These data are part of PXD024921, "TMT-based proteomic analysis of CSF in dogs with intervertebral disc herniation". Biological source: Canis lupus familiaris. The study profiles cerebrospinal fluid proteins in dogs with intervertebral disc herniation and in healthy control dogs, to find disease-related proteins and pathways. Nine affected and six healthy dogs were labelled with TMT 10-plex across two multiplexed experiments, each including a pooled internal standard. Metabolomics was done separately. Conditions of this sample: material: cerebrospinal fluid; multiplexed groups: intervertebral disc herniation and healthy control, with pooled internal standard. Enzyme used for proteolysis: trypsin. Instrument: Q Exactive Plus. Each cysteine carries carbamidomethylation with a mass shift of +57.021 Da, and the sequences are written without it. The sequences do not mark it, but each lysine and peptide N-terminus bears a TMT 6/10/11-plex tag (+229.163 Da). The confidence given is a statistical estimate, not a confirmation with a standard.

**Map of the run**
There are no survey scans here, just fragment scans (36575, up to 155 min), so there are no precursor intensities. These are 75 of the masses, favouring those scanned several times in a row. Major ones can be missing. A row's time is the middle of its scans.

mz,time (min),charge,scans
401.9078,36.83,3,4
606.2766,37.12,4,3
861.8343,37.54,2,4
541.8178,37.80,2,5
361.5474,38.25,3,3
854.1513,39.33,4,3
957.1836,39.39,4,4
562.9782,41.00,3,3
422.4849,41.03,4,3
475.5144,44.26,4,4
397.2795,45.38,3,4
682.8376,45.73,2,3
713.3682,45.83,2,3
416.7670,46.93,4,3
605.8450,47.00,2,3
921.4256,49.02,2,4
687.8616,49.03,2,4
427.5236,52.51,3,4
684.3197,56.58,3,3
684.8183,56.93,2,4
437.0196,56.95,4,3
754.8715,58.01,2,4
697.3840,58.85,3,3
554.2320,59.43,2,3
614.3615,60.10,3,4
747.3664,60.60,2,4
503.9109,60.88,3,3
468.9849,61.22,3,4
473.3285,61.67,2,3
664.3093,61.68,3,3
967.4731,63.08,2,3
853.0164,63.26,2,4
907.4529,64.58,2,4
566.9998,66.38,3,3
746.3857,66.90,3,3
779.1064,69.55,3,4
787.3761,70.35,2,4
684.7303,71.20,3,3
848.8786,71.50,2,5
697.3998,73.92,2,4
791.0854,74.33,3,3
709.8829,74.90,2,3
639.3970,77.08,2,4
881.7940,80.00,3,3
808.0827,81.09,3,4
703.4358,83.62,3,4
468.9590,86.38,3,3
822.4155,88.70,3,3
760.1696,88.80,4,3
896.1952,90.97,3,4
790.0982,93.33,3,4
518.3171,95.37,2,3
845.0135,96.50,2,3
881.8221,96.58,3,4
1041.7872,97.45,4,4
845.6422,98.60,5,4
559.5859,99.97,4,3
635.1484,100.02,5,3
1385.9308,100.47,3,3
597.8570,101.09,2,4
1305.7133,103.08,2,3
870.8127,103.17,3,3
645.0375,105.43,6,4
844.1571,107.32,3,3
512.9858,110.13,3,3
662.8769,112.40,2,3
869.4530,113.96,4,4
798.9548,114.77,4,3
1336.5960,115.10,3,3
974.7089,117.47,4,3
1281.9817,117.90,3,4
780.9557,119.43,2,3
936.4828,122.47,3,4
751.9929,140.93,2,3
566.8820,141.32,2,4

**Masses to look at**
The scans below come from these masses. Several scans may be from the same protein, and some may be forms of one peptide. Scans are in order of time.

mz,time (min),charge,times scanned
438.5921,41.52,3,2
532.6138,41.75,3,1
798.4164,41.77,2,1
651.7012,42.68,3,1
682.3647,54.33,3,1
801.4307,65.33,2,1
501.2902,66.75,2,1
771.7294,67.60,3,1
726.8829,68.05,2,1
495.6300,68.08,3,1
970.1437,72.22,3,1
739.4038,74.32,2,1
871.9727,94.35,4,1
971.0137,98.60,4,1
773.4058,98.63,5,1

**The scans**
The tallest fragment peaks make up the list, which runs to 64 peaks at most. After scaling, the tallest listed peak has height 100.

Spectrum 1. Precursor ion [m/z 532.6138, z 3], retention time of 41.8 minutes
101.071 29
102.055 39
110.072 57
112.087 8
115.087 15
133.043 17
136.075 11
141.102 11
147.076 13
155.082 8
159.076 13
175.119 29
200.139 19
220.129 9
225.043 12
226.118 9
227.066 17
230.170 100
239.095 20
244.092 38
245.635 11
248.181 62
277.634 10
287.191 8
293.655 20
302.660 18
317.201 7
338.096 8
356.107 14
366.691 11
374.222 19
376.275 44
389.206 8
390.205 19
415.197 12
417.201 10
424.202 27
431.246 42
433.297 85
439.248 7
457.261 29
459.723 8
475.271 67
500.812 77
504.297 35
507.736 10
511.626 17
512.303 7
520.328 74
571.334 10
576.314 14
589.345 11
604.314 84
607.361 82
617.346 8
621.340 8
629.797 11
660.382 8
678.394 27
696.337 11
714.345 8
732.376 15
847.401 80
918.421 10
Proposed sequence: GSTEQDAASSGK
ID confidence: 0.99
Protein: Amyloid beta precursor like protein 1 (APLP1, A0A8P0SC03)
Fragment assignments: 101.071 is imm Q, 102.055 is imm E, 230.170 is tag ion, 287.191 is b1, 374.222 is b2, 376.275 is y1, 433.297 is y2, 457.261 is b3-H2O, 475.271 is b3, 520.328 is y3, 576.314 is a4, 589.345 is y4-H2O, 604.314 is b4, 607.361 is y4, 660.382 is y5-H2O, 678.394 is y5, 732.376 is b5, 847.401 is b6

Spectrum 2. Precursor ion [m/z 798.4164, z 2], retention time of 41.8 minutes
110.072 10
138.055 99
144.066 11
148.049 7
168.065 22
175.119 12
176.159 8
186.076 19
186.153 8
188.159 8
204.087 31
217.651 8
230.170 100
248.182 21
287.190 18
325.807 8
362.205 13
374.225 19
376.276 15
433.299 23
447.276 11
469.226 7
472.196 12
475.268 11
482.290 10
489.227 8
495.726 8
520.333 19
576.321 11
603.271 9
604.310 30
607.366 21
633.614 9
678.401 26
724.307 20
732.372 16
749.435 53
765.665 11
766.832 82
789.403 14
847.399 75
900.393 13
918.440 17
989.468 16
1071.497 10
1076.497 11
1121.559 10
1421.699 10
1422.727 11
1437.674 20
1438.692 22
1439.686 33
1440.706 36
Same neutral mass as scan 1, at another charge and at about the same time. Shared peaks include that scan's b4, b5, b6, y1, y2, y3, y4 and y5.
Proposed sequence: GSTEQDAASSGK
ID confidence: 0.99
Protein: Amyloid beta precursor like protein 1 (APLP1, A0A8P0SC03)
Fragment assignments: 230.170 is tag ion, 287.190 is b1, 374.225 is b2, 376.276 is y1, 433.299 is y2, 447.276 is a3, 475.268 is b3, 520.333 is y3, 576.321 is a4, 604.310 is b4, 607.366 is y4, 678.401 is y5, 732.372 is b5, 749.435 is y6, 789.403 is precursor-H2O++, 847.399 is b6, 918.440 is b7, 989.468 is b8, 1076.497 is b9, 1121.559 is y9

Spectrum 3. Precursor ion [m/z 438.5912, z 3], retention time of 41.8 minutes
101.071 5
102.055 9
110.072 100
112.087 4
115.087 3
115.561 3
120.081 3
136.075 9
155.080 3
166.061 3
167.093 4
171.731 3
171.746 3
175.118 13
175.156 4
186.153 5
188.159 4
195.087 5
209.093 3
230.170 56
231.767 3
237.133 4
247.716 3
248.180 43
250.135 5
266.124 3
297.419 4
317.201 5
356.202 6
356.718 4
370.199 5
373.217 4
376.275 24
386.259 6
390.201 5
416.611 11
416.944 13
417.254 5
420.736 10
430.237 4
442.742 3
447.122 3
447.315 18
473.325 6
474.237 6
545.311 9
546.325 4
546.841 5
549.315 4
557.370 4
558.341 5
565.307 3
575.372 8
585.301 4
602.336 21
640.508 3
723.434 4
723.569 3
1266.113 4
Proposed sequence: SIN(+0.98)GHQAK
ID confidence: 0.99
Protein: Galectin-3-binding protein (CANT1, A0A8I3NHK6)
Fragment assignments: 101.071 is imm Q, 110.072 is imm H, 230.170 is tag ion, 317.201 is b1, 356.718 is y4++, 370.199 is b5++, 376.275 is y1, 442.742 is y6++, 447.315 is y2, 545.311 is b3, 558.341 is y3-NH3, 575.372 is y3, 585.301 is b4-NH3, 602.336 is b4

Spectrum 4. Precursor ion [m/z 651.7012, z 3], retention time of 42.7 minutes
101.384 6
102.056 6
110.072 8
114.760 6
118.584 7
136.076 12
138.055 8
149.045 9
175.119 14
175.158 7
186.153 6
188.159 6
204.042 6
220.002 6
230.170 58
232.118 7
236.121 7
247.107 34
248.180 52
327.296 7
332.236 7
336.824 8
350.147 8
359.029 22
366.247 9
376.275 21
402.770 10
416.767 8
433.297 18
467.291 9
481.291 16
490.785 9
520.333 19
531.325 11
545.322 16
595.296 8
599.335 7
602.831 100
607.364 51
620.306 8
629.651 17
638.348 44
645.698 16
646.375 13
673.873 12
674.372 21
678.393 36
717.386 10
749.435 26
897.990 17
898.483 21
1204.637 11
Compared with scan 1, the neutral mass is about 357.26 Da heavier. The peaks in common include that scan's y1, y2, y3, y4 and y5. Shifted by that mass: that scan's b6 to 1204.637 (b7 here).
Proposed sequence: KGSTEQDAASSGK
ID confidence: 0.99
Protein: Amyloid beta precursor like protein 1 (APLP1, A0A8P0SC03)
Fragment assignments: 102.056 is imm E, 230.170 is tag ion, 366.247 is b3++, 376.275 is y1, 416.767 is b4++, 433.297 is y2, 481.291 is b5++, 520.333 is y3, 545.322 is b6++, 602.831 is b7++, 607.364 is y4, 638.348 is b8++, 645.698 is precursor-H2O+++, 673.873 is b9++, 678.393 is y5, 717.386 is b10++, 749.435 is y6, 1204.637 is b7

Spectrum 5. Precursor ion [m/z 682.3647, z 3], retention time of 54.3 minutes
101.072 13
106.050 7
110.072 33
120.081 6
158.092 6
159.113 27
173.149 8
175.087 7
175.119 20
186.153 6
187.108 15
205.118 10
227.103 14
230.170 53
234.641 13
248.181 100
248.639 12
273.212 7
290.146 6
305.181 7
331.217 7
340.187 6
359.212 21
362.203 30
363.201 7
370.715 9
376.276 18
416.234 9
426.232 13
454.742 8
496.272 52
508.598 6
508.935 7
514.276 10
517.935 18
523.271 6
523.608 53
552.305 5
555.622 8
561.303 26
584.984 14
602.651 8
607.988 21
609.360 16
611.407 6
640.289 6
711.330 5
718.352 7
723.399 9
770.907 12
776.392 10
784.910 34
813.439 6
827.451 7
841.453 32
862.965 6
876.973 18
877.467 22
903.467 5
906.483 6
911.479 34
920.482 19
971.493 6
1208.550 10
Proposed sequence: unassigned

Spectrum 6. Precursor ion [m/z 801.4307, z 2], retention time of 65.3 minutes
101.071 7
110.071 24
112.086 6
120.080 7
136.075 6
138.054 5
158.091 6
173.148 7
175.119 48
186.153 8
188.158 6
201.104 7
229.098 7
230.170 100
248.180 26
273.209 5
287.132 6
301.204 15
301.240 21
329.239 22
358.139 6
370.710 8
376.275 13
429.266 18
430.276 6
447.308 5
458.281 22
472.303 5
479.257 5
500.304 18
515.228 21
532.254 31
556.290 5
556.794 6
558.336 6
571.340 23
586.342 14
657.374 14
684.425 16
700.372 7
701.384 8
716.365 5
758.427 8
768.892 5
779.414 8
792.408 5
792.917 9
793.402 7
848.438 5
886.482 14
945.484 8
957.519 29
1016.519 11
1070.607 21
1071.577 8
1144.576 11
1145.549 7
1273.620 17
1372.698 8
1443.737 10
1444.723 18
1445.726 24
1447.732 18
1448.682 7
Proposed sequence: VEQATQAIPMER
ID confidence: 0.99
Protein: Amyloid beta precursor like protein 1 (APLP1, A0A8P0SC03)
Fragment assignments: 101.071 is imm Q, 112.086 is imm R-NH3, 158.091 is y1-NH3, 175.119 is y1, 230.170 is tag ion, 287.132 is y2-NH3, 301.240 is a1, 329.239 is b1, 458.281 is b2, 515.228 is y4-NH3, 532.254 is y4, 586.342 is b3, 657.374 is b4, 758.427 is b5, 792.917 is precursor-NH3++, 886.482 is b6, 945.484 is y8, 957.519 is b7, 1016.519 is y9, 1070.607 is b8, 1144.576 is y10, 1273.620 is y11

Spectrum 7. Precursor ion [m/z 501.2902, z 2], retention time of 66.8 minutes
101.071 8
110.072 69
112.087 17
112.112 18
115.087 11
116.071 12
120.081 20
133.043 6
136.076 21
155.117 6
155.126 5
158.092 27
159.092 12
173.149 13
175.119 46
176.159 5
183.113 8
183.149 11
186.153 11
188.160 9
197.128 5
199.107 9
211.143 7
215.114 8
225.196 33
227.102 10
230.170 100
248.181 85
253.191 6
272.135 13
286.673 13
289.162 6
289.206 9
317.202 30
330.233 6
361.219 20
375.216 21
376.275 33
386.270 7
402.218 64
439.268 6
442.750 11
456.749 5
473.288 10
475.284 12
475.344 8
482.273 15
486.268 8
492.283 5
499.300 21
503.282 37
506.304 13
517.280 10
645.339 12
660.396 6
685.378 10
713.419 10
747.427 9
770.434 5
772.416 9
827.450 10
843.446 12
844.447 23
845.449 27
Proposed sequence: SWPLGGR
ID confidence: 0.95
Protein: Amyloid beta precursor like protein 1 (APLP1, A0A8P0SC03)
Fragment assignments: 112.087 is imm R-NH3, 158.092 is y1-NH3, 159.092 is imm W, 175.119 is y1, 215.114 is y2-NH3, 230.170 is tag ion, 272.135 is y3-NH3, 289.162 is y3, 289.206 is a1, 317.202 is b1, 475.284 is a2, 482.273 is y5-NH3, 492.283 is precursor-H2O++, 499.300 is y5, 503.282 is b2, 685.378 is y6, 713.419 is b4, 770.434 is b5

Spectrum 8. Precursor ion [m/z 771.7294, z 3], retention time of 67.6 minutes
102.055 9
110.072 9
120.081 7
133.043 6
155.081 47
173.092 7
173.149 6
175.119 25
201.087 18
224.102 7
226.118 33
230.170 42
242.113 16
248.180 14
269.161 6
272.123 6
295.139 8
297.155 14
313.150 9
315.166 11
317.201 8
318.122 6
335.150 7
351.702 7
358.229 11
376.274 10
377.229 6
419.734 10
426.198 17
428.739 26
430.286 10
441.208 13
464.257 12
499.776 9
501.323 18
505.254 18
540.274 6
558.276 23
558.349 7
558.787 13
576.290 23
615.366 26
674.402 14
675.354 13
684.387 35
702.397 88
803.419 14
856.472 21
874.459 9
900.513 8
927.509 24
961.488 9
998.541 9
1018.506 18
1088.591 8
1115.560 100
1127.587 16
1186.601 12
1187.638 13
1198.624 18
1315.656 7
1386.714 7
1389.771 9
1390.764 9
Proposed sequence: SLAGGSPGAAEAPGSAQVAGLCR
ID confidence: 0.99
Protein: Amyloid beta precursor like protein 1 (APLP1, A0A8P0SC03)
Fragment assignments: 102.055 is imm E, 133.043 is imm C(cam), 155.081 is int(PG), 173.092 is int(AE-CO), 175.119 is y1, 201.087 is int(AE), 224.102 is int(GSP-H2O), 226.118 is int(PGA), 230.170 is tag ion, 242.113 is int(GSP), 272.123 is int(AAE), 297.155 is int(PGAA), 313.150 is int(SPGA), 317.201 is b1, 318.122 is y2-NH3, 335.150 is y2, 426.198 is int(PGAAE), 430.286 is b2, 441.208 is int(PGSAQ), 501.323 is b3, 505.254 is y4, 540.274 is int(PGSAQV), 558.349 is b4, 576.290 is y5, 615.366 is b5, 674.402 is a6, 675.354 is y6, 684.387 is b6-H2O, 702.397 is b6, 803.419 is y7, 856.472 is b8, 874.459 is y8, 927.509 is b9, 961.488 is y9, 998.541 is b10, 1018.506 is y10, 1115.560 is y11, 1127.587 is b11, 1186.601 is y12, 1198.624 is b12

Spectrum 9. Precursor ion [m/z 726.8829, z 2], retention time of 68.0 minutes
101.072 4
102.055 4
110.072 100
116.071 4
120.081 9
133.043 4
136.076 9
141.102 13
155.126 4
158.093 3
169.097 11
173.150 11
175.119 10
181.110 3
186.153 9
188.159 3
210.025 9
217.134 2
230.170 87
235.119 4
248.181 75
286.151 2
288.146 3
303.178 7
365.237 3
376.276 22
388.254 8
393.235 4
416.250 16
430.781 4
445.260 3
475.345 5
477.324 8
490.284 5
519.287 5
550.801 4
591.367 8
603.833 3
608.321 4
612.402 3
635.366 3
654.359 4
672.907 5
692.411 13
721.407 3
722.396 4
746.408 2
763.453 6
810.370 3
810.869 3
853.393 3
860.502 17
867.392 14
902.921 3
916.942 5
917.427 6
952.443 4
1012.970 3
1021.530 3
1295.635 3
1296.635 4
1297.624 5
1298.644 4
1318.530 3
Proposed sequence: YLESLGEEQR
ID confidence: 0.90
Protein: Nucleobindin-1 (NUCB1, A0A8C0N737)
Fragment assignments: 101.072 is imm Q, 102.055 is imm E, 136.076 is imm Y, 158.093 is y1-NH3, 175.119 is y1, 230.170 is tag ion, 286.151 is y2-NH3, 303.178 is y2, 365.237 is a1, 393.235 is b1, 635.366 is b3, 722.396 is b4, 1021.530 is b7

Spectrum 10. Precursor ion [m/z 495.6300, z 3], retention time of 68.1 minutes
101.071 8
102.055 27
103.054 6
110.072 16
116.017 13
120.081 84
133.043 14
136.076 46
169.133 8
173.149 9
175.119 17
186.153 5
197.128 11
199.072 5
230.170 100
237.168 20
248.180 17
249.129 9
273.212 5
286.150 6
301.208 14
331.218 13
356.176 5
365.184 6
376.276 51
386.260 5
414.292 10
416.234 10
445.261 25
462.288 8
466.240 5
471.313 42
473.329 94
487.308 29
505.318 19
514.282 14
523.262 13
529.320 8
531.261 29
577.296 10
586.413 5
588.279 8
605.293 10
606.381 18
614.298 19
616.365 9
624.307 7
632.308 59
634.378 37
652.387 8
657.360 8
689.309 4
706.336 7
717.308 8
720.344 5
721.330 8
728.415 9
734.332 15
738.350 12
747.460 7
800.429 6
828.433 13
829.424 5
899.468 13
Proposed sequence: DADTPVALPK
ID confidence: 0.98
Protein: Amyloid beta precursor like protein 1 (APLP1, A0A8P0SC03)
Fragment assignments: 230.170 is tag ion, 237.168 is y2++, 376.276 is y1, 416.234 is b2, 473.329 is y2, 531.261 is b3, 586.413 is y3, 614.298 is b4-H2O, 632.308 is b4, 828.433 is b6, 899.468 is b7

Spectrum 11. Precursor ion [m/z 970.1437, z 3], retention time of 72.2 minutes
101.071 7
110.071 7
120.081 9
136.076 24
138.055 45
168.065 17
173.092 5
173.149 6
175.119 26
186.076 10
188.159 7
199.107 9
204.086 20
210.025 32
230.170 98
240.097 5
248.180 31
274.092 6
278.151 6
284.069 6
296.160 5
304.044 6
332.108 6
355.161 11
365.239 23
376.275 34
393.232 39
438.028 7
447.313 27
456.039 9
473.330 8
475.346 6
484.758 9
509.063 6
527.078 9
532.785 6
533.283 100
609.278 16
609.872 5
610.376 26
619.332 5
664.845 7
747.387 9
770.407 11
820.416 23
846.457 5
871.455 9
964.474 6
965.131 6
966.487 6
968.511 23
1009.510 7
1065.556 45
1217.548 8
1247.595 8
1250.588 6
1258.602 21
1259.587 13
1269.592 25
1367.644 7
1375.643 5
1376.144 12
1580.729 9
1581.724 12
Proposed sequence: YPEQVYYRPVDQYSNQNNFVR
ID confidence: 0.90
Protein: Major prion protein (prnp, A1YVW4)
Fragment assignments: 101.071 is imm Q, 120.081 is imm F, 136.076 is imm Y, 175.119 is y1, 230.170 is tag ion, 355.161 is int(PEQ), 365.239 is a1, 393.232 is b1, 619.332 is b3, 664.845 is b8++, 747.387 is b4, 820.416 is b11++, 846.457 is b5, 964.474 is precursor-NH3+++, 1009.510 is b6, 1258.602 is y20++, 1269.592 is y10, 1367.644 is b20++, 1580.729 is y13, 1581.724 is y13 iso1

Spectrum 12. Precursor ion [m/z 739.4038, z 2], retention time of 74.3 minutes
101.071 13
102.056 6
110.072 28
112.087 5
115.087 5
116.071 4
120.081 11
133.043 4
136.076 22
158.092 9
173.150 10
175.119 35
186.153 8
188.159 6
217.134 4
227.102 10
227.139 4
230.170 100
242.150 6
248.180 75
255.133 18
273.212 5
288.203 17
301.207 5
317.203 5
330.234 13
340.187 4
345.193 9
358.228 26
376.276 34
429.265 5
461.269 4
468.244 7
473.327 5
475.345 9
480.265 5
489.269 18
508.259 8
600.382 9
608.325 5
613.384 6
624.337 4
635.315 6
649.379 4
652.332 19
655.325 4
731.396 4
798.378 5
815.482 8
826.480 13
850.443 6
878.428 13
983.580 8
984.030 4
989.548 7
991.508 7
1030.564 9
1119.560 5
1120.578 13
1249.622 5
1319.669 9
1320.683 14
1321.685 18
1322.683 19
Proposed sequence: QMYPELQIAR
ID confidence: 0.99
Protein: Amyloid beta precursor like protein 1 (APLP1, A0A8P0SC03)
Fragment assignments: 101.071 is imm Q, 102.056 is imm E, 112.087 is imm R-NH3, 136.076 is imm Y, 158.092 is y1-NH3, 175.119 is y1, 230.170 is tag ion, 330.234 is a1, 340.187 is int(PEL), 358.228 is b1, 461.269 is a2, 468.244 is int(PELQ), 489.269 is b2, 600.382 is y5, 624.337 is a3, 652.332 is b3, 826.480 is y7, 878.428 is b5, 989.548 is y8, 991.508 is b6, 1119.560 is b7, 1120.578 is y9

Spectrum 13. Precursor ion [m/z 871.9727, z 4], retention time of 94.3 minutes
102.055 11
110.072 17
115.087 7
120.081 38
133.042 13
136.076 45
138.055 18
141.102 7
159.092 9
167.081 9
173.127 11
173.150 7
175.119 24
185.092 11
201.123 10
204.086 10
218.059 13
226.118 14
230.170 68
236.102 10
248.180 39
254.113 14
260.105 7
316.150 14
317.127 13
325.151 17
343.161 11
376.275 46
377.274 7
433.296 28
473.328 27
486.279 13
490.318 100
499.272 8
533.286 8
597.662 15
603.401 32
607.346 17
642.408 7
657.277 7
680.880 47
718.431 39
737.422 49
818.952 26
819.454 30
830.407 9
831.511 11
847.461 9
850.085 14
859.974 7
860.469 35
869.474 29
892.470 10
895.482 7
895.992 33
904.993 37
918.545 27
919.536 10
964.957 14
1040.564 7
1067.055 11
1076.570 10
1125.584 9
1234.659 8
Proposed sequence: GPDKDIEFIYTAPSSAVCGVSLDIGGK via the M+1 peak
ID confidence: 0.99
Protein: Galectin-3-binding protein (CANT1, A0A8I3NHK6)
Fragment assignments: 102.055 is imm E, 120.081 is imm F, 133.042 is imm C(cam), 136.076 is imm Y, 167.081 is int(PS-H2O), 173.127 is int(SL-CO), 185.092 is int(PS), 201.123 is int(SL), 218.059 is int(CG), 230.170 is tag ion, 260.105 is int(VC), 316.150 is int(SLD), 317.127 is int(VCG), 343.161 is int(APSS), 376.275 is y1, 433.296 is y2, 486.279 is b5++, 490.318 is y3, 499.272 is b3, 603.401 is y4, 607.346 is b7++, 680.880 is b8++, 718.431 is y5, 737.422 is b9++, 818.952 is b10++, 819.454 is b10++ iso1, 831.511 is y6, 860.469 is b11-H2O++, 869.474 is b11++, 895.992 is b12-H2O++, 904.993 is b12++, 918.545 is y7, 1040.564 is b15++, 1067.055 is b16-H2O++, 1234.659 is y10

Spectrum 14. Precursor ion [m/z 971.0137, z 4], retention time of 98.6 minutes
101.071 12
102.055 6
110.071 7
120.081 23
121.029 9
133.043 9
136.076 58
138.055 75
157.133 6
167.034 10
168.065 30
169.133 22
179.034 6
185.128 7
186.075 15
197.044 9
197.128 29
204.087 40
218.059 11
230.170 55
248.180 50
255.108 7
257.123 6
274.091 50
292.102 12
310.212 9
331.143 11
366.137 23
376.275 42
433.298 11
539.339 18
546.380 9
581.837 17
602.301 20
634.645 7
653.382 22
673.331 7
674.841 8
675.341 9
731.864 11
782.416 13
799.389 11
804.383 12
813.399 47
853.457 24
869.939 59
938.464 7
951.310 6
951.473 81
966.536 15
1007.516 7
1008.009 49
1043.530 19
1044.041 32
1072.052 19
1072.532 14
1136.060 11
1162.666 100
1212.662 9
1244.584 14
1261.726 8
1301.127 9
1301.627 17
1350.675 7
Proposed sequence: GEADAM(+15.99)SLDGGYLYIAGKCGLVPVLAENYK via the M+3 peak
ID confidence: 0.90
Protein: Serotransferrin (TF, Q29443, Bos taurus), a common contaminant
Fragment assignments: 102.055 is imm E, 133.043 is imm C(cam), 136.076 is imm Y, 230.170 is tag ion, 310.212 is int(LVP), 331.143 is int(CGL), 376.275 is y1, 539.339 is y2, 581.837 is y8++, 602.301 is b4, 653.382 is y3, 673.331 is b5, 782.416 is y4, 853.457 is y5, 966.536 is y6, 1162.666 is y8, 1261.726 is y9

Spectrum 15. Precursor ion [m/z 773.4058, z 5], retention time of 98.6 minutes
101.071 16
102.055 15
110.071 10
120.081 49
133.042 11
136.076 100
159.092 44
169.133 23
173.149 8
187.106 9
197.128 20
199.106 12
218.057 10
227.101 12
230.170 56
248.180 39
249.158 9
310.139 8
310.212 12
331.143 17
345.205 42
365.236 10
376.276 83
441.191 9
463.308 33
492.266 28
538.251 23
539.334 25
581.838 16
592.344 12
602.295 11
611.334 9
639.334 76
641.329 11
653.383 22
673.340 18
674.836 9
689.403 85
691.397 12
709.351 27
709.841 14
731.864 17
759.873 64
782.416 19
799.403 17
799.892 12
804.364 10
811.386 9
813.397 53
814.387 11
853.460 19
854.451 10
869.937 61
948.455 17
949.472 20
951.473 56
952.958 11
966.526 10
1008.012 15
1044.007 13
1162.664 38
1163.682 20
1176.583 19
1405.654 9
Proposed sequence: GEADAMSLDGGYLYIAGKCGLVPVLAENYK via the M+1 peak
ID confidence: 0.90
Protein: Serotransferrin (TF, Q29443, Bos taurus), a common contaminant
Fragment assignments: 102.055 is imm E, 133.042 is imm C(cam), 136.076 is imm Y, 230.170 is tag ion, 310.212 is int(LVP), 331.143 is int(CGL), 376.276 is y1, 539.334 is y2, 581.838 is y8++, 602.295 is b4, 653.383 is y3, 673.340 is b5, 782.416 is y4, 804.364 is b6, 853.460 is y5, 1162.664 is y8

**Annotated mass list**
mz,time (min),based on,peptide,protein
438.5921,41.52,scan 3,SIN(+0.98)GHQAK,CANT1
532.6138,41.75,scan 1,GSTEQDAASSGK,APLP1
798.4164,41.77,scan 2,GSTEQDAASSGK,APLP1
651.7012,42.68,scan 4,KGSTEQDAASSGK,APLP1
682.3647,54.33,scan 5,not assigned,-
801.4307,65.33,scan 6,VEQATQAIPMER,APLP1
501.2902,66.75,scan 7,SWPLGGR,APLP1
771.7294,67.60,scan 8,SLAGGSPGAAEAPGSAQVAGLCR,APLP1
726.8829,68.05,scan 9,YLESLGEEQR,NUCB1
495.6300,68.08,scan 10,DADTPVALPK,APLP1
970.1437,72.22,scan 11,YPEQVYYRPVDQYSNQNNFVR,prnp
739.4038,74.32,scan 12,QMYPELQIAR,APLP1
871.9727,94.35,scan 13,GPDKDIEFIYTAPSSAVCGVSLDIGGK via the M+1 peak,CANT1
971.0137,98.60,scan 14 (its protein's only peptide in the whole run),GEADAM(+15.99)SLDGGYLYIAGKCGLVPVLAENYK via the M+3 peak,"TF of Bos taurus, a contaminant (rests on one peptide)"
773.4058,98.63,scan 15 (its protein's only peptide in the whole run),GEADAMSLDGGYLYIAGKCGLVPVLAENYK via the M+1 peak,"TF of Bos taurus, a contaminant (rests on one peptide)"

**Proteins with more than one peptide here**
- Scans 1, 2, 4, 6, 7, 8, 10 and 12: 7 peptides of Amyloid beta precursor like protein 1 (APLP1, A0A8P0SC03). These scans cover residues 178-200, 236-257, 369-375 and 658-679 of its 792 residues.
- Scans 3 and 13: 2 peptides of Galectin-3-binding protein (CANT1, A0A8I3NHK6). These scans cover residues 578-604 and 679-686 of its 717 residues.